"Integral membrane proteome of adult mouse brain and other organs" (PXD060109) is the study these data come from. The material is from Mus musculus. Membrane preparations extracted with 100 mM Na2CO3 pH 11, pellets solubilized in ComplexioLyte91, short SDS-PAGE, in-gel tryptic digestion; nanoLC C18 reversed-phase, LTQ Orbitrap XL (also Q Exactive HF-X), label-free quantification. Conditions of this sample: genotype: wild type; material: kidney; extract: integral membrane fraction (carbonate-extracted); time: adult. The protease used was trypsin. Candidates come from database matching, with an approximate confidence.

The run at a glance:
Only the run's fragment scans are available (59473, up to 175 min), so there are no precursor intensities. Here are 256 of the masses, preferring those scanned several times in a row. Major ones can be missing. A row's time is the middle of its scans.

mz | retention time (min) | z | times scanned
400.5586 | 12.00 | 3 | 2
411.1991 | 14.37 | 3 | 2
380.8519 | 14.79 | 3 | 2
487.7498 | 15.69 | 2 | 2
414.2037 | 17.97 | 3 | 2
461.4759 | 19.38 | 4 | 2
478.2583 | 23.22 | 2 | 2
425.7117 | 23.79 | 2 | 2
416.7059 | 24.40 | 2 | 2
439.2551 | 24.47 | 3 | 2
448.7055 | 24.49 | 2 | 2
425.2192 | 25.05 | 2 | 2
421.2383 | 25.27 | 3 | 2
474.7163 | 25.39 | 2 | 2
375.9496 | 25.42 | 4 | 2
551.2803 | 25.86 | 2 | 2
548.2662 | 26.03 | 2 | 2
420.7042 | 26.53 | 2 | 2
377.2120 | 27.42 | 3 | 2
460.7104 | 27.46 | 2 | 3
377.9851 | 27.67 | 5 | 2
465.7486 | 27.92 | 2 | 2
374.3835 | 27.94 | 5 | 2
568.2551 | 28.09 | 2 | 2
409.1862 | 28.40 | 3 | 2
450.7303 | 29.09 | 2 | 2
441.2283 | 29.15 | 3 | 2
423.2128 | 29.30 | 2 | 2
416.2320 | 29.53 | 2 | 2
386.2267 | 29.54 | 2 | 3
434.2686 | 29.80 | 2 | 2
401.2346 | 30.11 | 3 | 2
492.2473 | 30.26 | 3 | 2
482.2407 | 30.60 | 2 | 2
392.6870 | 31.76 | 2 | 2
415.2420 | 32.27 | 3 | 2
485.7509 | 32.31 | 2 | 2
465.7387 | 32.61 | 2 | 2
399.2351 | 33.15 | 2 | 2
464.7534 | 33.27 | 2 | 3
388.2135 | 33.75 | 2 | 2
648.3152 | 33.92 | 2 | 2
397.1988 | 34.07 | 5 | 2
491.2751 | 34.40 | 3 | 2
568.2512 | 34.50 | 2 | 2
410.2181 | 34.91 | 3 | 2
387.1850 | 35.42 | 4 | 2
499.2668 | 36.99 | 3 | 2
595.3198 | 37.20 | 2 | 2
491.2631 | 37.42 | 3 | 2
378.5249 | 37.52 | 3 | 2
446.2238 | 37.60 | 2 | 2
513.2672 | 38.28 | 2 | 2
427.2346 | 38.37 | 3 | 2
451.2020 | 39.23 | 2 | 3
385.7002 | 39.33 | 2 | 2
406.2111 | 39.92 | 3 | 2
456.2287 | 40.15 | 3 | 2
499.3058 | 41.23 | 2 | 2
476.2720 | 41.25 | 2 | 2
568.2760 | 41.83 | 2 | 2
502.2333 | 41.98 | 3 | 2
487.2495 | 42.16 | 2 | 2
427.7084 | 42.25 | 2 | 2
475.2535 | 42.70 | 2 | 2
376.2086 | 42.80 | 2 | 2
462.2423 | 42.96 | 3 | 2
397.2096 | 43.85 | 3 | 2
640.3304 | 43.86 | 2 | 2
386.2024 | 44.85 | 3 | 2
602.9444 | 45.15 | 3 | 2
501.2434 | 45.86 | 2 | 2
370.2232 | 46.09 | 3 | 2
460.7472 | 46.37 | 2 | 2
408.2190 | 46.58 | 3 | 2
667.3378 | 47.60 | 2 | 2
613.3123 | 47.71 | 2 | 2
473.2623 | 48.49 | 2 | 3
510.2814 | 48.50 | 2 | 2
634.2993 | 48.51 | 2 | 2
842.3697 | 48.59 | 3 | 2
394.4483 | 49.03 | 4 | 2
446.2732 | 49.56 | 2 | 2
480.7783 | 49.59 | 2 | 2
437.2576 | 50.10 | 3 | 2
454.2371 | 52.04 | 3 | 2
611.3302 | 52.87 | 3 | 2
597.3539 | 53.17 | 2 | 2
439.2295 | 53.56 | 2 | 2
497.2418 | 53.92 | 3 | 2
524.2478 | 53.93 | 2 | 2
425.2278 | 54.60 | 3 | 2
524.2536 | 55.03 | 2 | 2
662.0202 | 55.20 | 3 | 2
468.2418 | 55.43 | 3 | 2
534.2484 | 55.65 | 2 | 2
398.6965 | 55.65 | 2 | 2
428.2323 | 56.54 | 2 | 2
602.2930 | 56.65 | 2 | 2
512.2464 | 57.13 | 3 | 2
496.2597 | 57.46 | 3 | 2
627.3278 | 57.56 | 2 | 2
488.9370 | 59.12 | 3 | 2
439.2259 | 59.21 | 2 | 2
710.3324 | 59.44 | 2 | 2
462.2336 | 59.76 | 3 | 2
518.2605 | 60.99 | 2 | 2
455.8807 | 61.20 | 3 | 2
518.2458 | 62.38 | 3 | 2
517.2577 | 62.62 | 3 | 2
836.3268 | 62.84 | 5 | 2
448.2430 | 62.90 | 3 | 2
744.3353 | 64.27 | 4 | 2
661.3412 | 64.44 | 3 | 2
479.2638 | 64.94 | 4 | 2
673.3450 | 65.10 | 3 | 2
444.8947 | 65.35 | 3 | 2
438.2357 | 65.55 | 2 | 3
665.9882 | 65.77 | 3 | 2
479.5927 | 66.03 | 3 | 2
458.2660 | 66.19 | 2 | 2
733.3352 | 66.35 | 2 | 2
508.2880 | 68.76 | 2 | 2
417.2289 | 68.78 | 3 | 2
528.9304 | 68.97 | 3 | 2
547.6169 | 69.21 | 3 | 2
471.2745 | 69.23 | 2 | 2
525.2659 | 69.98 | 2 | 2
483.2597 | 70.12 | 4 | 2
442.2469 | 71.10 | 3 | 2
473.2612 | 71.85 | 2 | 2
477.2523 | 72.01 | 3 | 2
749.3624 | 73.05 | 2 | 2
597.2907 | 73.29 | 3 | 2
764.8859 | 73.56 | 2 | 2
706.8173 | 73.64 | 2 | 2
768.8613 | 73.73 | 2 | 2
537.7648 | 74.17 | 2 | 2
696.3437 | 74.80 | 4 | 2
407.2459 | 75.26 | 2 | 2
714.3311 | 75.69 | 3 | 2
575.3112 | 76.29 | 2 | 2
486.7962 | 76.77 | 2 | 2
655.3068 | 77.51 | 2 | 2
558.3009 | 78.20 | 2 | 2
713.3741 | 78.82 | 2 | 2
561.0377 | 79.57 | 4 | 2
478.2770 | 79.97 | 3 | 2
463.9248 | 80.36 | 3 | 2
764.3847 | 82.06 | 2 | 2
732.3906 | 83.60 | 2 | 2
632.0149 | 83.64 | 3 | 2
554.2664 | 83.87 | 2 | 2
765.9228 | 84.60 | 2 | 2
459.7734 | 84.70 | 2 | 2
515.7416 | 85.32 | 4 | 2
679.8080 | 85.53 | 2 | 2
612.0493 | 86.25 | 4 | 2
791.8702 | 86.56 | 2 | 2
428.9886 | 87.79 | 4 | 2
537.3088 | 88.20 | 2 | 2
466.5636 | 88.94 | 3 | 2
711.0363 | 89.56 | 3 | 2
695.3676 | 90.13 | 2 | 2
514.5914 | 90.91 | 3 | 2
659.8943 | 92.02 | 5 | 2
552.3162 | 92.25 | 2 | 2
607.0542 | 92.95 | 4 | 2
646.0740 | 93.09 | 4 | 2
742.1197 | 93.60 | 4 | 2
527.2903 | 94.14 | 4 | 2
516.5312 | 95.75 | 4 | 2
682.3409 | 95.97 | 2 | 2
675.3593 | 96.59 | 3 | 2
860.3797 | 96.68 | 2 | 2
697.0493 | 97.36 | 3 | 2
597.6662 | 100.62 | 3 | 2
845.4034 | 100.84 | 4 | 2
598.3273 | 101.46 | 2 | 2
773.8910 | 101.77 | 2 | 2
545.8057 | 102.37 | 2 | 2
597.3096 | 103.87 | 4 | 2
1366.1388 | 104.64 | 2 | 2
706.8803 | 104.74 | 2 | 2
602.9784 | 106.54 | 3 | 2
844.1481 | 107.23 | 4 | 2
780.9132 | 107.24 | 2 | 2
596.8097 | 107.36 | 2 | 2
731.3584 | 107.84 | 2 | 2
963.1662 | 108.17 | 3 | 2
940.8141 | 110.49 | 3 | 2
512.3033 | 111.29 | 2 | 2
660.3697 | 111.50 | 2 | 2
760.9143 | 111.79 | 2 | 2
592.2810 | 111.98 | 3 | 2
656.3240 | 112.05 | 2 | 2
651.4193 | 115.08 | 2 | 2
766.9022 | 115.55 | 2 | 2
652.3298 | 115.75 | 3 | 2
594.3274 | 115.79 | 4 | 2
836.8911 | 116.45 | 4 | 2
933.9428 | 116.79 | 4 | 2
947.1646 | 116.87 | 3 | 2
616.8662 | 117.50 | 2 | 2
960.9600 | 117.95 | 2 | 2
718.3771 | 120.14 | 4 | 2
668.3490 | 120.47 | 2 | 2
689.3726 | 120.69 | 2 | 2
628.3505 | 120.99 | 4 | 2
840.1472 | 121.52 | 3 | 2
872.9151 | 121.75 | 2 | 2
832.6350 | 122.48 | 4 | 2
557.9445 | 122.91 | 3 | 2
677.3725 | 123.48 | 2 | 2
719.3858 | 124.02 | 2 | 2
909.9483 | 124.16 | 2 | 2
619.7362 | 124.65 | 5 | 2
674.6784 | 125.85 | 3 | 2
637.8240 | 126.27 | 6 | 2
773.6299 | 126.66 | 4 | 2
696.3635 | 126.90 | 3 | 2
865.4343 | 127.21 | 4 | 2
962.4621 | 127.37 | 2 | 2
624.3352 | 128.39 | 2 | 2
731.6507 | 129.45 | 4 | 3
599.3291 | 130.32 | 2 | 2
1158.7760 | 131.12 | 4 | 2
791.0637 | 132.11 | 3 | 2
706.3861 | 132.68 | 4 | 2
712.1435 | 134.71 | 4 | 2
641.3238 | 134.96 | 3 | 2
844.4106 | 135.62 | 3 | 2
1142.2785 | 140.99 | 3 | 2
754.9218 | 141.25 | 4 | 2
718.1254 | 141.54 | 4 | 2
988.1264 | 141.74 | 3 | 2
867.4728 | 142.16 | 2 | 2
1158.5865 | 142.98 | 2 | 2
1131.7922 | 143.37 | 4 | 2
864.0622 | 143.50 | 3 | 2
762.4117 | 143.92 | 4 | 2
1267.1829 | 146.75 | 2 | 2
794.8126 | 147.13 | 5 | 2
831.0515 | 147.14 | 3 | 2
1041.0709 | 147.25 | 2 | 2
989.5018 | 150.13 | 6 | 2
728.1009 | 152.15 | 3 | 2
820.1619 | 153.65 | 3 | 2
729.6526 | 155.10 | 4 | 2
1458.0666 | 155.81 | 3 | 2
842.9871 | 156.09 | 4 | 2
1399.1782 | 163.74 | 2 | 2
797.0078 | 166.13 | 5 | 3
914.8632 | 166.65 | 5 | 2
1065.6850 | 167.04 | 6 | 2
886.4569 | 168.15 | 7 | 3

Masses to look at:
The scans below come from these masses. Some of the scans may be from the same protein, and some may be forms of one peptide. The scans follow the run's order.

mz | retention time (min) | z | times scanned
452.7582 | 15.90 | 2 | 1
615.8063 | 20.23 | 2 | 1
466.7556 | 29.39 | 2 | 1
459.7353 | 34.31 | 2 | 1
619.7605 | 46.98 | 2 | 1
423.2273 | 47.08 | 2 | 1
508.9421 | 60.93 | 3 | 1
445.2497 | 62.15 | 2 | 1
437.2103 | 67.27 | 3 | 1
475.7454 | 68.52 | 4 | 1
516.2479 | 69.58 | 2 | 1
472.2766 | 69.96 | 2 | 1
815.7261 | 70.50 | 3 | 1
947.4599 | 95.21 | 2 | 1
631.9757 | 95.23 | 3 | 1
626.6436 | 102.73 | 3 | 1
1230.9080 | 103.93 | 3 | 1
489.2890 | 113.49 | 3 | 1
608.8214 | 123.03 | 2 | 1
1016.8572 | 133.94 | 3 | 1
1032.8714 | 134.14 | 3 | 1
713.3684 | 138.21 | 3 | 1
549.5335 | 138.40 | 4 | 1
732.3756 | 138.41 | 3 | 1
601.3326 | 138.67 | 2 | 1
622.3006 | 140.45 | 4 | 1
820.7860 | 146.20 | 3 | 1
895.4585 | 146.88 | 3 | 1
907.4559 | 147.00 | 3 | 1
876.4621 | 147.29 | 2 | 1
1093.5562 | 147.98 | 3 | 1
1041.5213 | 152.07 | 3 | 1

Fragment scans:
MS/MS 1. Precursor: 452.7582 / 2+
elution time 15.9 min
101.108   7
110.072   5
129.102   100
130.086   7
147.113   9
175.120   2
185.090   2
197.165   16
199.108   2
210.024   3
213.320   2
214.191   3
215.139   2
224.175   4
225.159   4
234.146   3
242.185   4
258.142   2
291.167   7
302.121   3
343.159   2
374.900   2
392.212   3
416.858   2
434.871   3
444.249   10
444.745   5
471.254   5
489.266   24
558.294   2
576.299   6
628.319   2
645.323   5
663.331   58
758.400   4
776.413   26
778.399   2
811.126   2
Assignments: 101.108 -> a1, 129.102 -> y1-H2O, 130.086 -> y1-NH3, 147.113 -> y1, 199.108 -> int PT, 214.191 -> a2, 224.175 -> b2-H2O, 225.159 -> b2-NH3, 234.146 -> y2, 242.185 -> b2, 291.167 -> y3, 343.159 -> int SPTG, 392.212 -> y4, 444.249 -> parent-NH3(2+), 471.254 -> y5-H2O, 489.266 -> y5, 558.294 -> y6-H2O, 576.299 -> y6, 645.323 -> y7-H2O, 663.331 -> y7, 758.400 -> b8, 776.413 -> y8
Best match: KISSPTGSK 99%

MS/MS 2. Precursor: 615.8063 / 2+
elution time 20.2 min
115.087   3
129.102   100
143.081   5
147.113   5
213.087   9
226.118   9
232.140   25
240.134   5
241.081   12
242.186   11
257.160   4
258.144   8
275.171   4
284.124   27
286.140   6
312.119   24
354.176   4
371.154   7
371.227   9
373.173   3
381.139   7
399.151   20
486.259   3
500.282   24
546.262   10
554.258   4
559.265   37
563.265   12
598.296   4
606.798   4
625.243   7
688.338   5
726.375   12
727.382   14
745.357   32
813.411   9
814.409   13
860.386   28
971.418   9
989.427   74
Assignments: 115.087 -> int AA-CO, 143.081 -> int AA, 232.140 -> y2, 240.134 -> int KE-H2O, 242.186 -> b2, 258.144 -> int KE, 371.227 -> b3, 373.173 -> int KED, 486.259 -> b4, 546.262 -> y5, 559.265 -> y11(2+), 606.798 -> parent-H2O(2+), 688.338 -> y7, 745.357 -> y8, 860.386 -> y9, 971.418 -> y10-H2O, 989.427 -> y10
Best match: IKEDGAAAQDGR 99%

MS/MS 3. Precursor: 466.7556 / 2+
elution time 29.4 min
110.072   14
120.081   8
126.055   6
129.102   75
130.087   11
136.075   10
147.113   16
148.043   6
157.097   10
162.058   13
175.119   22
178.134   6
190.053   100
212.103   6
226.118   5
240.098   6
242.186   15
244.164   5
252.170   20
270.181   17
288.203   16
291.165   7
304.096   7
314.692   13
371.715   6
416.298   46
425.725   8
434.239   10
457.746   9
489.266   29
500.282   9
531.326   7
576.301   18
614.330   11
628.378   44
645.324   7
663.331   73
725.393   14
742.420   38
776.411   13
Compared with scan 1, this peptide measures about 27.99 Da heavier. Shared peaks include scan 1's y1, y3, y5, y6, y7 and y8. Moved by the same mass: that scan's b2 to 270.181.
Assignments: 129.102 -> a1, 130.087 -> y1-NH3, 147.113 -> y1, 157.097 -> b1, 242.186 -> a2, 252.170 -> b2-H2O, 270.181 -> b2, 291.165 -> y3, 457.746 -> parent-H2O(2+), 489.266 -> y5, 576.301 -> y6, 645.324 -> y7-H2O, 663.331 -> y7, 776.411 -> y8
Best match: [+27.9949]-KISSPTGSK 60% or K[+27.9949]ISSPTGSK 30%
Positional isomers that this scan does not fully resolve.

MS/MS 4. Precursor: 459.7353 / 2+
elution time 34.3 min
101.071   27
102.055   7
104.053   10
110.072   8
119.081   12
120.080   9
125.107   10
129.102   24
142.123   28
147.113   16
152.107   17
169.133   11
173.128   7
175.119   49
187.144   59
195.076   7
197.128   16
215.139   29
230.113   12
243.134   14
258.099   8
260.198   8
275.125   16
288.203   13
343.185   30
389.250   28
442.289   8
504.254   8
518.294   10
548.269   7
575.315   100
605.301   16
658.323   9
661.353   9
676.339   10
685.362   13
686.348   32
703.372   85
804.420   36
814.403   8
Assignments: 101.071 -> imm Q, 102.055 -> a1, 175.119 -> y1, 215.139 -> a2, 243.134 -> b2, 504.254 -> y4, 605.301 -> y5, 658.323 -> y6-H2O, 676.339 -> y6
Best match: [+27.9949]-TIATSQNR 75% or anything else 25%

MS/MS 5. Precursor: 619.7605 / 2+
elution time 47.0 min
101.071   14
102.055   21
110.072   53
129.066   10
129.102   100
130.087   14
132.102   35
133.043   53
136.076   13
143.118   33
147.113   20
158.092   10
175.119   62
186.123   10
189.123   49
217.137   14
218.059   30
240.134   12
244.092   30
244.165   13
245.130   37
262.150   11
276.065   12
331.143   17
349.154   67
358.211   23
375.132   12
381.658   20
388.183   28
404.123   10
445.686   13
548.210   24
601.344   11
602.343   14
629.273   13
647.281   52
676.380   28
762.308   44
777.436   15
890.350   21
Assignments: 101.071 -> imm Q, 132.102 -> y1, 133.043 -> imm C(cam), 189.123 -> y2, 331.143 -> y3-H2O, 349.154 -> y3, 375.132 -> int DC[+57.0215]V, 381.658 -> b7(2+), 388.183 -> b4, 404.123 -> int DQC[+57.0215], 445.686 -> b8(2+), 548.210 -> b5, 629.273 -> b6-H2O, 647.281 -> b6, 762.308 -> b7
Best match: SGKDC[+57.0215]VDQC[+57.0215]GL 99%

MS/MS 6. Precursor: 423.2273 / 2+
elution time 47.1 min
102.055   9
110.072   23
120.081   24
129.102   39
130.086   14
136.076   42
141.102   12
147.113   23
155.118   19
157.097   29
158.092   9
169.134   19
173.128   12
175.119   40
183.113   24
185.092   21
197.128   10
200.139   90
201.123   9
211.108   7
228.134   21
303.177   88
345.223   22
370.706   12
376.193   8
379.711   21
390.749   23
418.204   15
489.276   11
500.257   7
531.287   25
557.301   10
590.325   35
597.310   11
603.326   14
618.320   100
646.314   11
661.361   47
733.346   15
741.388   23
Assignments: 158.092 -> y1-NH3, 175.119 -> y1, 200.139 -> a2, 211.108 -> b2-NH3, 228.134 -> b2, 303.177 -> y2, 418.204 -> y3, 531.287 -> y4, 618.320 -> y5
Best match: NLSLDQR 99%

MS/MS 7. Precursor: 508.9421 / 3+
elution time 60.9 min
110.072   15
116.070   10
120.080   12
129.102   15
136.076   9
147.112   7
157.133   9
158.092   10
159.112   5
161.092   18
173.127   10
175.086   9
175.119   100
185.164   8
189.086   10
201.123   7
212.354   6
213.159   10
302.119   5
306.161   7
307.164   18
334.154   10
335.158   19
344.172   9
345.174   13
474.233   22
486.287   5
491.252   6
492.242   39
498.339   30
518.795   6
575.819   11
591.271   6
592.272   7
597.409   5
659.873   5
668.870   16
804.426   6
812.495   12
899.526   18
Assignments: 110.072 -> imm H, 158.092 -> y1-NH3, 161.092 -> a2, 175.119 -> y1, 189.086 -> b2, 498.339 -> y4, 518.795 -> y9(2+), 575.819 -> y11(2+), 597.409 -> y5, 659.873 -> y13-H2O(2+), 668.870 -> y13(2+), 812.495 -> y7, 899.526 -> y8
Best match: TSSVGGHSSQVPLLR 99%

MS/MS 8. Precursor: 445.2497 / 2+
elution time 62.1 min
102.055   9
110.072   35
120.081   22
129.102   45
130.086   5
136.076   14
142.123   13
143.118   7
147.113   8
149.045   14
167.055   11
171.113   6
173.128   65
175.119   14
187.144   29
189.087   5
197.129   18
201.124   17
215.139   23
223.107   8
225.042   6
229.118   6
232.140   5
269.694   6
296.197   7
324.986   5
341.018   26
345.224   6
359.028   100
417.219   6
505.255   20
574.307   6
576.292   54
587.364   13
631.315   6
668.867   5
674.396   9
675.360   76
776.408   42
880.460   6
Assignments: 175.119 -> y1, 187.144 -> a2, 197.129 -> b2-H2O, 215.139 -> b2, 232.140 -> y2, 296.197 -> b3-H2O, 345.224 -> y3, 505.255 -> y4, 576.292 -> y5, 675.360 -> y6, 776.408 -> y7
Best match: ITVAC[+57.0215]LGR 99%

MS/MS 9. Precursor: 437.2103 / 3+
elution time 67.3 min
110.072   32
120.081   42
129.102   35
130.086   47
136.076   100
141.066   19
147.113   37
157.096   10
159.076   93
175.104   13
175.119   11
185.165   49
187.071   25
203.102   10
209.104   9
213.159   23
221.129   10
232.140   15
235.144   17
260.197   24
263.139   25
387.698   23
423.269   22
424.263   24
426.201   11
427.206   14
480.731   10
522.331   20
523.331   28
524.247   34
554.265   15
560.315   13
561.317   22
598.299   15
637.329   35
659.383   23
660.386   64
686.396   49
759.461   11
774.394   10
Assignments: 110.072 -> imm H, 120.081 -> imm F, 136.076 -> imm Y, 175.119 -> y1, 203.102 -> b2, 232.140 -> y2, 387.698 -> y6(2+), 480.731 -> y8(2+), 524.247 -> y4, 554.265 -> y9(2+), 637.329 -> y5, 774.394 -> y6
Best match: TTFDAHIYEGR 99%

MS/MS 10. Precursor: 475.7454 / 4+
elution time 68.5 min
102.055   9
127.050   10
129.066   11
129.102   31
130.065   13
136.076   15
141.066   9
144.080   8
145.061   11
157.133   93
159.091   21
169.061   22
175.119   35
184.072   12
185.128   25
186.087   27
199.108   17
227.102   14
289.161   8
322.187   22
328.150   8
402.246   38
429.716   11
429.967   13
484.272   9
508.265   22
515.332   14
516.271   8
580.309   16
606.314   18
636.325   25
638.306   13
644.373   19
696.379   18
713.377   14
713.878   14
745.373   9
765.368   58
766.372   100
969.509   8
Assignments: 102.055 -> imm E, 157.133 -> a2, 175.119 -> y1, 185.128 -> b2, 328.150 -> int PET, 429.716 -> y14(4+), 429.967 -> y14(4+) iso1, 484.272 -> y8-CH4SO(2+), 516.271 -> y8(2+), 638.306 -> y10(2+), 713.377 -> y12-CH4SO(2+), 713.878 -> y12-CH4SO(2+) iso1, 745.373 -> y12(2+)
Best match: ALPETIEDAEKM[+15.9949]QRPR 90%

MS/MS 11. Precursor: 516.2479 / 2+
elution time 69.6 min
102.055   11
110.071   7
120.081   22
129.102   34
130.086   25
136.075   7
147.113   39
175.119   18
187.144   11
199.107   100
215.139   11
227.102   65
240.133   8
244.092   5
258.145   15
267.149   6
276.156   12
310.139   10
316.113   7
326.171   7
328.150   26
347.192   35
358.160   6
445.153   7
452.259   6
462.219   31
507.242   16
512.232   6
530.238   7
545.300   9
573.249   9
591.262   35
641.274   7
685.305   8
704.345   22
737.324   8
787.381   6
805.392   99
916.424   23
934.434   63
Assignments: 102.055 -> imm E, 129.102 -> y1-H2O, 130.086 -> y1-NH3, 147.113 -> y1, 187.144 -> int TI-CO, 199.107 -> a2, 215.139 -> int TI, 227.102 -> b2, 258.145 -> y2-H2O, 276.156 -> y2, 310.139 -> b3-H2O, 316.113 -> int EDA, 328.150 -> b3, 347.192 -> y3, 358.160 -> int IED, 445.153 -> int EDAE, 462.219 -> y4, 507.242 -> parent-H2O(2+), 573.249 -> y5-H2O, 591.262 -> y5, 685.305 -> b6, 704.345 -> y6, 787.381 -> y7-H2O, 805.392 -> y7, 916.424 -> y8-H2O, 934.434 -> y8
Best match: PETIEDAEK 99%

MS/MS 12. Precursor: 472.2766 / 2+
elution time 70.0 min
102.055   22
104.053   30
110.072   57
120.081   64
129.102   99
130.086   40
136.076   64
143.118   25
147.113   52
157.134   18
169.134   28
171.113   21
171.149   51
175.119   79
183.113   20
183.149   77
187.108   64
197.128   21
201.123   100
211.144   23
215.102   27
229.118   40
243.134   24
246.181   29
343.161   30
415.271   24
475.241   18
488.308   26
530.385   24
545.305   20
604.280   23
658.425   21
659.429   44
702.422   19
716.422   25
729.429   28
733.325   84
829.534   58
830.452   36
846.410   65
Assignments: 102.055 -> imm E, 129.102 -> y1-H2O, 130.086 -> y1-NH3, 147.113 -> y1, 246.181 -> y2, 343.161 -> b3, 488.308 -> y4, 716.422 -> y6
Best match: INDIIEVK 90%

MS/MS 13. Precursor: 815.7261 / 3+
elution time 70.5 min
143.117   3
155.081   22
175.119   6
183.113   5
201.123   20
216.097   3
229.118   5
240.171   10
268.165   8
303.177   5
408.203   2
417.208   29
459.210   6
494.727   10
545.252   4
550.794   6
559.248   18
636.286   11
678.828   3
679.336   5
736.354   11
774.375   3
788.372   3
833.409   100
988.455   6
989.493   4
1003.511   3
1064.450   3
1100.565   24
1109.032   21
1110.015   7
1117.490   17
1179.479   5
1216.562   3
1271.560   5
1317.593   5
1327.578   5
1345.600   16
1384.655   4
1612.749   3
Assignments: 155.081 -> int PG, 175.119 -> y1, 201.123 -> a2, 216.097 -> int SQ, 229.118 -> b2, 268.165 -> int PGI, 303.177 -> y2, 408.203 -> y8-H2O(2+), 417.208 -> y8(2+), 550.794 -> y11(2+), 679.336 -> y6, 736.354 -> y7, 833.409 -> y8, 1003.511 -> y10, 1100.565 -> y11, 1109.032 -> y21(2+), 1216.562 -> b11, 1327.578 -> b12-H2O, 1345.600 -> b12, 1612.749 -> b15
Best match: EVPGADRYQEAEPGIPGSTTSQR 90%

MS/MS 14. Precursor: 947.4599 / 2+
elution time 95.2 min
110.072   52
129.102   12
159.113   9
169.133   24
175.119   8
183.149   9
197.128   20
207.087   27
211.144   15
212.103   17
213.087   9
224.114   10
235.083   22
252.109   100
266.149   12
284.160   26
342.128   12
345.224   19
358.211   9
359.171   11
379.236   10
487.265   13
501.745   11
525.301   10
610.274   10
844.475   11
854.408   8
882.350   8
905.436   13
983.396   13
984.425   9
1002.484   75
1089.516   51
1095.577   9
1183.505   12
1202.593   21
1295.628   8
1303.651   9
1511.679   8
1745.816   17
Assignments: 129.102 -> y1-H2O, 159.113 -> a2, 266.149 -> b3-H2O, 284.160 -> b3, 854.408 -> y16(2+), 882.350 -> y8, 983.396 -> y9, 1183.505 -> y11, 1511.679 -> y14
Best match: SVPVSLQSLTADEDTGM[+15.9949]K 90%
Probably mixed in: HNPNFKPLFPDETTLSPSQTEDVAR (3+), giving 175.119 -> y1, 252.109 -> b2, 345.224 -> y3, 610.274 -> b5, 1002.484 -> y9, 1089.516 -> y10, 1095.577 -> b9, 1202.593 -> y11, 1303.651 -> y12, 1745.816 -> y16

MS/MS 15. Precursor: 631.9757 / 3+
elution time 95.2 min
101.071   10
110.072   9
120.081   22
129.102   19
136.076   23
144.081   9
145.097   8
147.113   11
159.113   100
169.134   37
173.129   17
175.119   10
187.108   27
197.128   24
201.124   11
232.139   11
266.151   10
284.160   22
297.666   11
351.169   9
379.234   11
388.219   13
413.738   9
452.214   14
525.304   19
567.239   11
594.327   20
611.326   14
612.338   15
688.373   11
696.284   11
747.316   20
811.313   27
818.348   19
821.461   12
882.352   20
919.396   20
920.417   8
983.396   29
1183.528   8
Same neutral mass as scan 14, at another charge and at about the same time. Recurring here: scan 14's b3, y8 and y9.
Assignments: 101.071 -> imm Q, 129.102 -> y1-H2O, 147.113 -> y1, 159.113 -> a2, 169.134 -> int VP-CO, 173.129 -> int SL-CO, 187.108 -> b2, 197.128 -> int VP, 201.124 -> int SL, 266.151 -> b3-H2O, 284.160 -> b3, 351.169 -> y3, 388.219 -> y4-CH4SO, 452.214 -> y4, 525.304 -> int PVSLQ, 567.239 -> y5, 612.338 -> int PVSLQS, 696.284 -> y6, 747.316 -> y7-CH4SO, 811.313 -> y7, 818.348 -> y8-CH4SO, 882.352 -> y8, 919.396 -> y9-CH4SO, 983.396 -> y9
Best match: SVPVSLQSLTADEDTGM[+15.9949]K 99%

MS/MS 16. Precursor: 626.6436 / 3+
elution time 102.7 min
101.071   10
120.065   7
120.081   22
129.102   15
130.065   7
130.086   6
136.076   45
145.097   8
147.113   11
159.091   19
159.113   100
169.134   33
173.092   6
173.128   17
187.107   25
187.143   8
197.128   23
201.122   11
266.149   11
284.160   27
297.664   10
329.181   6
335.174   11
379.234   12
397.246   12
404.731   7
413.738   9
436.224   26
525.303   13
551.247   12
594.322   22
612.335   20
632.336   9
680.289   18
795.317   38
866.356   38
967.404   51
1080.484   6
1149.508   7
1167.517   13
Compared with scan 14, the neutral mass is about 16.00 Da lighter. Shared peaks include that scan's b3. Moved by the same mass: that scan's y8 to 866.356, y9 to 967.404, y11 to 1167.517.
Assignments: 101.071 -> imm Q, 129.102 -> y1-H2O, 130.086 -> y1-NH3, 145.097 -> int TA-CO, 147.113 -> y1, 159.113 -> a2, 169.134 -> int VP-CO, 173.092 -> int TA, 173.128 -> int SL-CO, 187.107 -> b2, 197.128 -> int VP, 201.122 -> int SL, 266.149 -> b3-H2O, 284.160 -> b3, 329.181 -> int SLQ, 335.174 -> y3, 397.246 -> int PVSL, 436.224 -> y4, 525.303 -> int PVSLQ, 551.247 -> y5, 612.335 -> int PVSLQS, 680.289 -> y6, 795.317 -> y7, 866.356 -> y8, 967.404 -> y9, 1080.484 -> y10, 1149.508 -> y11-H2O, 1167.517 -> y11
Best match: SVPVSLQSLTADEDTGMK 99%

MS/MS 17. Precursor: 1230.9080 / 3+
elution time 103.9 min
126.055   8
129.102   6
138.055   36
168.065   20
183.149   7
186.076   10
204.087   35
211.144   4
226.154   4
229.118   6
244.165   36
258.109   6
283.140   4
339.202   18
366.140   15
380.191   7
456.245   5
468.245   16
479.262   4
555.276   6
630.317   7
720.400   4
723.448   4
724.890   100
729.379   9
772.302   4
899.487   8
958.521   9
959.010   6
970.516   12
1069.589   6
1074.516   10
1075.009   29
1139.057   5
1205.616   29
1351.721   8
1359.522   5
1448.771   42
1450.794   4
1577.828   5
Assignments: 129.102 -> y1-H2O, 183.149 -> int PL-CO, 211.144 -> int PL, 226.154 -> y2-H2O, 229.118 -> b2, 244.165 -> y2, 258.109 -> int QE, 283.140 -> int PGQ, 339.202 -> int PLQ, 380.191 -> int PPGQ, 456.245 -> y4, 468.245 -> int PLQE, 479.262 -> int PPGQV, 630.317 -> y6, 724.890 -> y15(2+), 729.379 -> y7, 899.487 -> y9, 958.521 -> y19(2+), 970.516 -> y10, 1069.589 -> y11, 1351.721 -> y14, 1448.771 -> y15, 1577.828 -> y16
Best match: VETPGTEEEEEEEEASPLQEPPGQVAGIVSSPDPK 90%

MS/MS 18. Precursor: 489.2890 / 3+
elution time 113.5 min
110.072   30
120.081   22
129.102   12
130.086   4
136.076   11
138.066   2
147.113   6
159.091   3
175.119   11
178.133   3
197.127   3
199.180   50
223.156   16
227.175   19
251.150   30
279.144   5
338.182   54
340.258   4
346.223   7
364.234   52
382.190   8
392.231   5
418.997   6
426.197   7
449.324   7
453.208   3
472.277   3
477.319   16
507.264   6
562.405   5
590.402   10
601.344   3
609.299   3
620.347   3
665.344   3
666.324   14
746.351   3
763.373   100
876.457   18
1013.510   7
Assignments: 110.072 -> imm H, 136.076 -> imm Y, 175.119 -> y1, 199.180 -> a2, 223.156 -> int IH-CO, 227.175 -> b2, 251.150 -> int IH, 338.182 -> y2, 340.258 -> b3, 364.234 -> int LIH, 382.190 -> y7(2+), 426.197 -> int PGGVD, 453.208 -> y3, 477.319 -> int LLIH, 507.264 -> y9(2+), 562.405 -> a5, 590.402 -> b5, 609.299 -> y5, 620.347 -> y11(2+), 666.324 -> y6, 746.351 -> y7-NH3, 763.373 -> y7, 876.457 -> y8, 1013.510 -> y9
Best match: LLLIHLPGGVDYR 99%

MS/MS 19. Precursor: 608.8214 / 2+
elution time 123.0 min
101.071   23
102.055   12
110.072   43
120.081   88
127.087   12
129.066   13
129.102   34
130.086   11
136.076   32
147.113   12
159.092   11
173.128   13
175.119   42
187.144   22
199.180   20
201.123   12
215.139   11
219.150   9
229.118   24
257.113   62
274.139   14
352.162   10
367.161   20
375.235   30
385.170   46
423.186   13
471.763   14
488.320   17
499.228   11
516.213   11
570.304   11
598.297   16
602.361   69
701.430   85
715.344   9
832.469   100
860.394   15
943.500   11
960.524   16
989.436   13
Assignments: 101.071 -> imm Q, 173.128 -> int IS-CO, 175.119 -> y1, 201.123 -> int IS, 229.118 -> a2, 257.113 -> b2, 367.161 -> b3-H2O, 375.235 -> y3, 385.170 -> b3, 471.763 -> y8-H2O(2+), 488.320 -> y4, 516.213 -> b4, 602.361 -> y5, 701.430 -> y6, 832.469 -> y7, 943.500 -> y8-NH3, 960.524 -> y8
Best match: [+27.9949]-DLQMVNISLR 80% or anything else 20%

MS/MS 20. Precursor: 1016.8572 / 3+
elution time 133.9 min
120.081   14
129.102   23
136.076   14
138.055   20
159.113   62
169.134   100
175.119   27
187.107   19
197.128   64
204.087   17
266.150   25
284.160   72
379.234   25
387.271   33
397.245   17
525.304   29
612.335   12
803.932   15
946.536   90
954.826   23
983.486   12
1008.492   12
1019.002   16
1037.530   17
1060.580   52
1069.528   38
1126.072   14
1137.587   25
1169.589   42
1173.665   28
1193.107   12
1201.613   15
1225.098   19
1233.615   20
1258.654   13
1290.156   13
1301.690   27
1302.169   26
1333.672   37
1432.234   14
Assignments: 120.081 -> imm F, 159.113 -> a2, 169.134 -> int VP-CO, 175.119 -> y1, 187.107 -> b2, 197.128 -> int VP, 266.150 -> b3-H2O, 284.160 -> b3, 387.271 -> y3, 397.245 -> int PVSL, 525.304 -> int PVSLQ, 612.335 -> int PVSLQS, 803.932 -> y14(2+), 946.536 -> y8, 954.826 -> y26(3+), 983.486 -> y17(2+), 1019.002 -> y18(2+), 1037.530 -> y19-CH4SO(2+), 1060.580 -> y9, 1069.528 -> y19(2+), 1126.072 -> y20(2+), 1137.587 -> y21-CH4SO(2+), 1169.589 -> y21(2+), 1173.665 -> y10, 1201.613 -> y22-CH4SO(2+), 1225.098 -> y22-NH3(2+), 1233.615 -> y22(2+), 1290.156 -> y23(2+), 1333.672 -> y24(2+)
Best match: SVPVSLQSLTADEDTGM[+15.9949]KLNPSFLDLVR 99%

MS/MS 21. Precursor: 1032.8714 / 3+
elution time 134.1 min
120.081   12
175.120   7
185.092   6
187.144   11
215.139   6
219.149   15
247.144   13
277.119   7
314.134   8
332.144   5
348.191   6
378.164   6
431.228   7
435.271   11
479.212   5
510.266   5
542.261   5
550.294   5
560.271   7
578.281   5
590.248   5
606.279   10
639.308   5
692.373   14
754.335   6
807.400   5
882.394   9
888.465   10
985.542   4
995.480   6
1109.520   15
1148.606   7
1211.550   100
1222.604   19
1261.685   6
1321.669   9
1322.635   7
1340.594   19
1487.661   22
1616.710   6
Assignments: 120.081 -> imm F, 175.120 -> y1, 187.144 -> a2, 215.139 -> b2, 510.266 -> y4, 639.308 -> y5, 754.335 -> y6, 882.394 -> y7, 888.465 -> b16(2+), 985.542 -> b9, 995.480 -> y8, 1109.520 -> y9, 1148.606 -> b10, 1222.604 -> y10, 1261.685 -> b11, 1321.669 -> y11
Best match: TIATSQNRIYLTADNLVLNLQDESFTR 99%
Probably mixed in: FVTTEFEPC[+57.0215]FDAADFIR (2+), giving 247.144 -> b2, 348.191 -> b3, 435.271 -> y3, 550.294 -> y4, 578.281 -> b5, 692.373 -> y6, 807.400 -> y7, 1211.550 -> y10, 1340.594 -> y11, 1487.661 -> y12, 1616.710 -> y13

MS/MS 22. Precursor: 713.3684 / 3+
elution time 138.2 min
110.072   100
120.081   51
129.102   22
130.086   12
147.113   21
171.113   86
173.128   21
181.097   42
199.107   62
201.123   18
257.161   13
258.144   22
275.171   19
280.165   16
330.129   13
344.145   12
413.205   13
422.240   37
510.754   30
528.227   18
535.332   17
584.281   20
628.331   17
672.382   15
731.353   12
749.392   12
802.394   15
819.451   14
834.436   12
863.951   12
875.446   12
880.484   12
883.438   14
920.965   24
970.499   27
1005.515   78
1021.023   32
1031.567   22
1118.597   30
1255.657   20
Assignments: 110.072 -> imm H, 120.081 -> imm F, 129.102 -> y1-H2O, 130.086 -> y1-NH3, 147.113 -> y1, 171.113 -> a2, 173.128 -> int TV-CO, 181.097 -> b2-H2O, 199.107 -> b2, 201.123 -> int TV, 257.161 -> y2-H2O, 258.144 -> y2-NH3, 275.171 -> y2, 280.165 -> b3-H2O, 330.129 -> int VDD, 344.145 -> int DDI, 413.205 -> b4, 422.240 -> y3, 510.754 -> b9(2+), 528.227 -> b5, 628.331 -> y10(2+), 672.382 -> y5, 749.392 -> y12(2+), 802.394 -> b14(2+), 819.451 -> y6, 883.438 -> b8, 920.965 -> y15(2+), 970.499 -> y16(2+), 1005.515 -> y8, 1021.023 -> y17(2+), 1118.597 -> y9, 1255.657 -> y10
Best match: PTVDDILEHIGEFHLFQK 99%

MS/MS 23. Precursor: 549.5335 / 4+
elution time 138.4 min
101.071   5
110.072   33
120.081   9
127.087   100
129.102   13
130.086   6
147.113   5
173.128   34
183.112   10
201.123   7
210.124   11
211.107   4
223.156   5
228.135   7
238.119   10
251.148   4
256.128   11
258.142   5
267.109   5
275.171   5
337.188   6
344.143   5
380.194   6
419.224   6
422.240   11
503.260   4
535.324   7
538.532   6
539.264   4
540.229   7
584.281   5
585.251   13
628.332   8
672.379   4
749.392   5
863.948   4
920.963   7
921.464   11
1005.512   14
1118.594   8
Against scan 22, this peptide measures about 57.02 Da heavier. The peaks in common include that scan's y2, y3, y5, y8, y9, y10(2+), y12(2+) and y15(2+). Shifted by that mass, divided by the ion's charge: scan 22's b2 to 256.128, b5 to 585.251, b9(2+) to 539.264.
Assignments: 101.071 -> imm Q, 110.072 -> imm H, 120.081 -> imm F, 127.087 -> a1, 129.102 -> y1-H2O, 130.086 -> y1-NH3, 147.113 -> y1, 173.128 -> int TV-CO, 183.112 -> int TV-H2O, 201.123 -> int TV, 223.156 -> int HI-CO, 228.135 -> a2, 238.119 -> b2-H2O, 251.148 -> int HI, 256.128 -> b2, 258.142 -> y2-NH3, 267.109 -> int EH, 275.171 -> y2, 337.188 -> b3-H2O, 344.143 -> int DDI, 380.194 -> int LEH, 419.224 -> y10(3+), 422.240 -> y3, 503.260 -> y8(2+), 535.324 -> y4, 539.264 -> b9(2+), 585.251 -> b5, 628.332 -> y10(2+), 672.379 -> y5, 749.392 -> y12(2+), 920.963 -> y15(2+), 921.464 -> y15(2+) iso1, 1005.512 -> y8, 1118.594 -> y9
Best match: [+57.0215]-PTVDDILEHIGEFHLFQK 70% or anything else 30%

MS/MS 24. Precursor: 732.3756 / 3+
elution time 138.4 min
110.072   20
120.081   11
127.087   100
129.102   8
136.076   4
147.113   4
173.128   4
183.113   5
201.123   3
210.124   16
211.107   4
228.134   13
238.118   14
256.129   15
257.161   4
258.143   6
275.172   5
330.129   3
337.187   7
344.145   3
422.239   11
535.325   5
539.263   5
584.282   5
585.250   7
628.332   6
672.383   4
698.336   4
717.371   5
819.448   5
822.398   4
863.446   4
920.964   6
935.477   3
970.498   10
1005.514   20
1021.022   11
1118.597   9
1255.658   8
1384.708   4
Compared with scan 22, this peptide measures about 57.02 Da heavier. Recurring here: scan 22's y6, y8, y9, y10, y10(2+), y15(2+), y16(2+) and y17(2+). Moved by the same mass, divided by the ion's charge: scan 22's b2 to 256.129, b5 to 585.250, b9(2+) to 539.263.
Assignments: 110.072 -> imm H, 120.081 -> imm F, 127.087 -> a1, 129.102 -> y1-H2O, 147.113 -> y1, 173.128 -> int TV-CO, 183.113 -> int TV-H2O, 201.123 -> int TV, 228.134 -> a2, 238.118 -> b2-H2O, 256.129 -> b2, 257.161 -> y2-H2O, 258.143 -> y2-NH3, 275.172 -> y2, 330.129 -> int VDD, 337.187 -> b3-H2O, 344.145 -> int DDI, 422.239 -> y3, 535.325 -> y4, 539.263 -> b9(2+), 585.250 -> b5, 628.332 -> y10(2+), 672.383 -> y5, 698.336 -> b6, 819.448 -> y6, 863.446 -> y14(2+), 920.964 -> y15(2+), 970.498 -> y16(2+), 1005.514 -> y8, 1021.022 -> y17(2+), 1118.597 -> y9, 1255.658 -> y10, 1384.708 -> y11
Best match: [+57.0215]-PTVDDILEHIGEFHLFQK 75% or anything else 25%

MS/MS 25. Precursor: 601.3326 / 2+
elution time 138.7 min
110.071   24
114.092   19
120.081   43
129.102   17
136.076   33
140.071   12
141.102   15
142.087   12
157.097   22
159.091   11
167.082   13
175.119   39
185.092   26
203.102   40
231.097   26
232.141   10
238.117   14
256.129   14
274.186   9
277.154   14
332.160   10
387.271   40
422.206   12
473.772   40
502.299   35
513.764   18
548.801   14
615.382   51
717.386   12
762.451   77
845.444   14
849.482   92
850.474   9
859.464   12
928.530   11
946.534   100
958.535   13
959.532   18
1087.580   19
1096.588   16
Relative to scan 20, the neutral mass is about 1846.90 Da lighter. Recurring here: that scan's y1, y3 and y8.
Assignments: 114.092 -> a1, 120.081 -> imm F, 142.087 -> b1, 157.097 -> int PS-CO, 167.082 -> int PS-H2O, 175.119 -> y1, 185.092 -> int PS, 238.117 -> b2-H2O, 256.129 -> b2, 274.186 -> y2, 332.160 -> int PSF, 387.271 -> y3, 422.206 -> b4-H2O, 473.772 -> y8(2+), 502.299 -> y4, 615.382 -> y5, 762.451 -> y6, 849.482 -> y7, 928.530 -> y8-H2O, 946.534 -> y8
Best match: [+27.9949]-LNPSFLDLVR 85% or anything else 15%

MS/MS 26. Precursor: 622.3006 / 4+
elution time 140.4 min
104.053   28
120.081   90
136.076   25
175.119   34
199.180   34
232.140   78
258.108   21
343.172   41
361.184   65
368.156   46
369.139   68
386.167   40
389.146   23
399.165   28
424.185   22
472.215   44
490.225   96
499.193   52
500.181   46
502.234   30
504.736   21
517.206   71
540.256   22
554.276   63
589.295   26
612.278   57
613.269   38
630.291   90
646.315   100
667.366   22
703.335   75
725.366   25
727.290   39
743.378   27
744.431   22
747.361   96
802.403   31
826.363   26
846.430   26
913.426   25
Assignments: 104.053 -> imm M, 120.081 -> imm F, 136.076 -> imm Y, 175.119 -> y1, 232.140 -> y2, 343.172 -> y3-H2O, 361.184 -> y3, 472.215 -> y8-NH3(2+), 554.276 -> y9(2+), 589.295 -> b9(2+), 646.315 -> y11-H2O(2+), 743.378 -> int PEWKTT
Best match: KPTM[+15.9949]YPEWKTTFDAHIYEGR 45% or anything else 55%

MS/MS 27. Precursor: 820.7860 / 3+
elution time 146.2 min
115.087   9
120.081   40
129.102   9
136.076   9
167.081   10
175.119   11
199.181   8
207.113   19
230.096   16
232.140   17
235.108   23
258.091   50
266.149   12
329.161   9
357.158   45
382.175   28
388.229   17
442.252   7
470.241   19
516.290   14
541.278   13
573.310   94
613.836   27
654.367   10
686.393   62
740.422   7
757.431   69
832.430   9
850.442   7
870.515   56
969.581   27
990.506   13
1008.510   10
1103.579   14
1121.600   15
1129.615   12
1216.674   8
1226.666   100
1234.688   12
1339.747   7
Assignments: 120.081 -> imm F, 175.119 -> y1, 207.113 -> a2, 230.096 -> int PC[+57.0215]-CO, 232.140 -> y2, 235.108 -> b2, 258.091 -> int PC[+57.0215], 357.158 -> int PC[+57.0215]V, 382.175 -> b3, 388.229 -> y4, 470.241 -> int LPC[+57.0215]V, 516.290 -> y5, 541.278 -> int PC[+57.0215]VLA, 573.310 -> y6, 613.836 -> y12(2+), 654.367 -> int PC[+57.0215]VLAL, 686.393 -> y7, 757.431 -> y8, 832.430 -> b8-H2O, 850.442 -> b8, 870.515 -> y9, 969.581 -> y10, 990.506 -> b10-H2O, 1008.510 -> b10, 1103.579 -> b11-H2O, 1121.600 -> b11, 1129.615 -> y11, 1216.674 -> b12-H2O, 1226.666 -> y12, 1234.688 -> b12, 1339.747 -> y13
Best match: SFFLGQGLSALLPC[+57.0215]VLALGQGVGR 99%

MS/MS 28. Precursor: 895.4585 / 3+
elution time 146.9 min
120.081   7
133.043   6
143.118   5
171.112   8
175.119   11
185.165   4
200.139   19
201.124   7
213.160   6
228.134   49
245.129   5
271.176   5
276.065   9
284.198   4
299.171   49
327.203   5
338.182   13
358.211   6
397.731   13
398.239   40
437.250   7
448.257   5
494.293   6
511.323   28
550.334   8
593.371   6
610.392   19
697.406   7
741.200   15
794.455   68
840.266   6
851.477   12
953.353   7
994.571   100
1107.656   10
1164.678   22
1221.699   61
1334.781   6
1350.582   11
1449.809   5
Assignments: 120.081 -> imm F, 133.043 -> imm C(cam), 143.118 -> int AV-CO, 171.112 -> int AV, 175.119 -> y1, 185.165 -> int VL-CO, 200.139 -> a2, 201.124 -> int VT, 213.160 -> int VL, 228.134 -> b2, 245.129 -> int PF, 271.176 -> a3, 276.065 -> int C[+57.0215]D, 284.198 -> int LAV, 299.171 -> b3, 327.203 -> int GGIV, 338.182 -> y2, 358.211 -> int PFL, 397.731 -> y6(2+), 398.239 -> b4, 437.250 -> y3, 448.257 -> y7(2+), 494.293 -> b5-NH3, 511.323 -> b5, 550.334 -> y4, 593.371 -> b6-NH3, 610.392 -> b6, 697.406 -> y5, 794.455 -> y6, 994.571 -> y8, 1107.656 -> y9, 1164.678 -> y10, 1221.699 -> y11, 1334.781 -> y12, 1350.582 -> b12, 1449.809 -> y13
Best match: NLAVLVC[+57.0215]SSMC[+57.0215]DIGGIVTPFLVYR 99%

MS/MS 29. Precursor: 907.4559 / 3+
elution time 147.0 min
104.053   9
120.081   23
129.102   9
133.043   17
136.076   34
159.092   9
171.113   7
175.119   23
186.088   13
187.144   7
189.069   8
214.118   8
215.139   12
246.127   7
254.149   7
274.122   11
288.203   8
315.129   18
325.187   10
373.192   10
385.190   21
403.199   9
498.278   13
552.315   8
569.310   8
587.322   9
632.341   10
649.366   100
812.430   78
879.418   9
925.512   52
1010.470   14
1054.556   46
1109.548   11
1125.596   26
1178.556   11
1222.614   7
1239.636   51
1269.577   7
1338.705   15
Assignments: 104.053 -> imm M, 133.043 -> imm C(cam), 136.076 -> imm Y, 171.113 -> int GI, 175.119 -> y1, 186.088 -> int NA, 187.144 -> int IT-CO, 189.069 -> b2, 214.118 -> int VN, 215.139 -> int IT, 246.127 -> int C[+57.0215]L-CO, 274.122 -> int C[+57.0215]L, 288.203 -> y2, 315.129 -> int NAE, 325.187 -> y5(2+), 373.192 -> int VC[+57.0215]L, 385.190 -> b4-H2O, 403.199 -> b4, 498.278 -> b5-H2O, 552.315 -> y4, 569.310 -> b6-H2O, 587.322 -> b6, 632.341 -> y5-NH3, 649.366 -> y5, 812.430 -> y6, 925.512 -> y7, 1010.470 -> b9, 1054.556 -> y8, 1125.596 -> y9, 1222.614 -> y10-NH3, 1239.636 -> y10, 1269.577 -> b11, 1338.705 -> y11
Best match: MGITIAYEMVC[+57.0215]LVNAELYPTYIR 99%

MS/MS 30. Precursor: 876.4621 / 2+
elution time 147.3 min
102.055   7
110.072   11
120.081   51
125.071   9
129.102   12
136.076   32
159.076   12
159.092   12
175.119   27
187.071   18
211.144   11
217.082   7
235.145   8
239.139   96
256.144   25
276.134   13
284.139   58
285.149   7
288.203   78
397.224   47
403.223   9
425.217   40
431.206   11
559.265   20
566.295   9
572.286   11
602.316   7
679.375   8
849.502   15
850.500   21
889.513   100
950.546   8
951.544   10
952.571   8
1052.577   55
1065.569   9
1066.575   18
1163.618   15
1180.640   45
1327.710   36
Assignments: 120.081 -> imm F, 136.076 -> imm Y, 159.092 -> imm W, 175.119 -> y1, 211.144 -> a2, 239.139 -> b2, 256.144 -> int PW-CO, 276.134 -> int FQ, 284.139 -> int PW, 288.203 -> y2, 397.224 -> a3, 425.217 -> b3, 431.206 -> int PWF, 559.265 -> int PWFQ, 566.295 -> y4, 572.286 -> b4, 602.316 -> int PIIYD, 679.375 -> y5, 889.513 -> y7, 1052.577 -> y8, 1163.618 -> y9-NH3, 1180.640 -> y9, 1327.710 -> y10
Best match: [+27.9949]-IPWFQYPIIYDIR 85% or anything else 15%

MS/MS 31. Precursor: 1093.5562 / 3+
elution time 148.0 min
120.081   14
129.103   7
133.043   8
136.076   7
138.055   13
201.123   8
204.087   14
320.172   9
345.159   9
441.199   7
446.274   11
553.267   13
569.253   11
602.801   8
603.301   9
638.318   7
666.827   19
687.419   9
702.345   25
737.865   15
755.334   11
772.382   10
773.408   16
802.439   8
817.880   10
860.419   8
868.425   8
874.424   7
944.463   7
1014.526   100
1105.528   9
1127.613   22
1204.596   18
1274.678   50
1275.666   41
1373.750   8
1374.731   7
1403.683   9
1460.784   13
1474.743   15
Assignments: 120.081 -> imm F, 129.103 -> y1-H2O, 133.043 -> imm C(cam), 136.076 -> imm Y, 320.172 -> b2, 345.159 -> int NMV, 441.199 -> int IPDD, 446.274 -> y3, 553.267 -> b9(2+), 569.253 -> int PDDLQ, 602.801 -> b10(2+), 603.301 -> b4, 638.318 -> b11(2+), 666.827 -> b12(2+), 687.419 -> y5, 702.345 -> b13(2+), 737.865 -> b14(2+), 755.334 -> int PDDLQW, 773.408 -> b6, 802.439 -> y6, 817.880 -> b15(2+), 874.424 -> b16(2+), 944.463 -> b18-H2O(2+), 1014.526 -> y8, 1105.528 -> b9, 1127.613 -> y9, 1204.596 -> b10, 1274.678 -> y10, 1373.750 -> y11, 1403.683 -> b13, 1460.784 -> y12, 1474.743 -> b14
Best match: RYPWAVSNMVAGAAC[+57.0215]LASVFIPDDLQWLK 99%

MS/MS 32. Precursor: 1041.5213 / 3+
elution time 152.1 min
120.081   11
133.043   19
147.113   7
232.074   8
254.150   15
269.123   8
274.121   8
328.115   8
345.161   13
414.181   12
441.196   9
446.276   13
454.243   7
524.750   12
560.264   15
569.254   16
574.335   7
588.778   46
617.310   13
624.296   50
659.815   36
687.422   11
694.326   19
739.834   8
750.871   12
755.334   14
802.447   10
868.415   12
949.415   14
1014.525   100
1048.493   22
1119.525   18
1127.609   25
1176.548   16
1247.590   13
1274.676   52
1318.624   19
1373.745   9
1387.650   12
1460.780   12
Compared with scan 31, the neutral mass is about 156.10 Da lighter. Shared peaks include scan 31's y3, y5, y6, y8, y9, y10, y11 and y12. Moved by the same mass: that scan's b6 to 617.310 (b5 here), b9 to 949.415 (b8 here), b10 to 1048.493 (b9 here), b13 to 1247.590 (b12 here), b14 to 1318.624 (b13 here).
Assignments: 120.081 -> imm F, 133.043 -> imm C(cam), 147.113 -> y1, 232.074 -> int AC[+57.0215], 274.121 -> int C[+57.0215]L, 328.115 -> int PDD, 345.161 -> int NMV, 441.196 -> int IPDD, 446.276 -> y3, 454.243 -> int PWAV, 569.254 -> int PDDLQ, 574.335 -> y4, 617.310 -> b5, 687.422 -> y5, 755.334 -> int PDDLQW, 802.447 -> y6, 949.415 -> b8, 1014.525 -> y8, 1048.493 -> b9, 1119.525 -> b10, 1127.609 -> y9, 1176.548 -> b11, 1247.590 -> b12, 1274.676 -> y10, 1318.624 -> b13, 1373.745 -> y11, 1460.780 -> y12
Best match: YPWAVSNMVAGAAC[+57.0215]LASVFIPDDLQWLK 60% or PYWAVSNMVAGAAC[+57.0215]LASVFIPDDLQWLK 40%
These differ by one swap of neighbours.

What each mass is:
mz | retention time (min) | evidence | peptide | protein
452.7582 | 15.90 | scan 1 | KISSPTGSK | Phb2
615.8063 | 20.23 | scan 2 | IKEDGAAAQDGR | Synj2bp
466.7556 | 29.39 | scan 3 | [+27.9949]-KISSPTGSK (site uncertain) | Phb2
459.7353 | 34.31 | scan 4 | [+27.9949]-TIATSQNR (uncertain) | Phb2, if the peptide is right
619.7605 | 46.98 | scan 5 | SGKDC[+57.0215]VDQC[+57.0215]GL | Slc52a2
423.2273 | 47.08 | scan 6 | NLSLDQR | Arvcf
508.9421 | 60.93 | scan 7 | TSSVGGHSSQVPLLR | Lsr
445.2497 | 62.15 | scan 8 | ITVAC[+57.0215]LGR | Slc22a2
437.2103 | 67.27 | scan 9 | TTFDAHIYEGR | Prkcd
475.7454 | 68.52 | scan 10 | ALPETIEDAEKM[+15.9949]QRPR | Slc22a2
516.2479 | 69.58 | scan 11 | PETIEDAEK | Slc22a2
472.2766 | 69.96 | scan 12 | INDIIEVK | Myo1d
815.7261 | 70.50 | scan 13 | EVPGADRYQEAEPGIPGSTTSQR | Arvcf
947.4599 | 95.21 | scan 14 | SVPVSLQSLTADEDTGM[+15.9949]K | Slc22a2
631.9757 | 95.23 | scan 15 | SVPVSLQSLTADEDTGM[+15.9949]K | Slc22a2
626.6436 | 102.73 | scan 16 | SVPVSLQSLTADEDTGMK | Slc22a2
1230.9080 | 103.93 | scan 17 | VETPGTEEEEEEEEASPLQEPPGQVAGIVSSPDPK | Slc52a2
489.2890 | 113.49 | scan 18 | LLLIHLPGGVDYR | Myo15b
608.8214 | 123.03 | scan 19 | [+27.9949]-DLQMVNISLR (uncertain) | Phb2, if the peptide is right
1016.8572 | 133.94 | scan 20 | SVPVSLQSLTADEDTGM[+15.9949]KLNPSFLDLVR | Slc22a2
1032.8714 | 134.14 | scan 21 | TIATSQNRIYLTADNLVLNLQDESFTR | Phb2
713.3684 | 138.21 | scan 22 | PTVDDILEHIGEFHLFQK | Slc22a2
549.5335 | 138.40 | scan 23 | [+57.0215]-PTVDDILEHIGEFHLFQK (uncertain) | Slc22a2, if the peptide is right
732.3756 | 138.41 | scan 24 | [+57.0215]-PTVDDILEHIGEFHLFQK (uncertain) | Slc22a2, if the peptide is right
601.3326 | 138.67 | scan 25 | [+27.9949]-LNPSFLDLVR | Slc22a2
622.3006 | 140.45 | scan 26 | KPTM[+15.9949]YPEWKTTFDAHIYEGR (only a guess) | Prkcd, if the peptide is right
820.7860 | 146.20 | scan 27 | SFFLGQGLSALLPC[+57.0215]VLALGQGVGR | Slc52a2
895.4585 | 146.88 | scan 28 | NLAVLVC[+57.0215]SSMC[+57.0215]DIGGIVTPFLVYR | Slc22a2
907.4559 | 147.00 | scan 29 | MGITIAYEMVC[+57.0215]LVNAELYPTYIR | Slc22a2
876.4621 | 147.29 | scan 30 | [+27.9949]-IPWFQYPIIYDIR | Phb2
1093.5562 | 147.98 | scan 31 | RYPWAVSNMVAGAAC[+57.0215]LASVFIPDDLQWLK | Slc22a2
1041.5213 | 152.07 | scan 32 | YPWAVSNMVAGAAC[+57.0215]LASVFIPDDLQWLK (uncertain) | Slc22a2, if the peptide is right

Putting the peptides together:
- Scans 1, 3, 21 and 30: 3 peptides of Prohibitin-2 (Phb2, O35129). These scans cover residues 72-84, 89-97 and 263-289 of its 299 residues. Scans 4 and 19 may belong here too.
- Scans 5, 17 and 27: 3 peptides of Solute carrier family 52, riboflavin transporter, member 2 (Slc52a2, Q9D8F3). These scans cover residues 146-169, 238-272 and 440-450 of its 450 residues.
- Scans 6 and 13: 2 peptides of Splicing regulator ARVCF (Arvcf, P98203). These scans cover residues 587-609 and 736-742 of its 962 residues.
- Scans 8, 10, 11, 14, 15, 16, 20, 22, 25, 28, 29 and 31: 10 peptides of Solute carrier family 22 member 2 (Slc22a2, O70577). These scans cover residues 2-19, 313-340, 404-487 and 521-536 of its 553 residues. Scans 23, 24 and 32 may belong here too.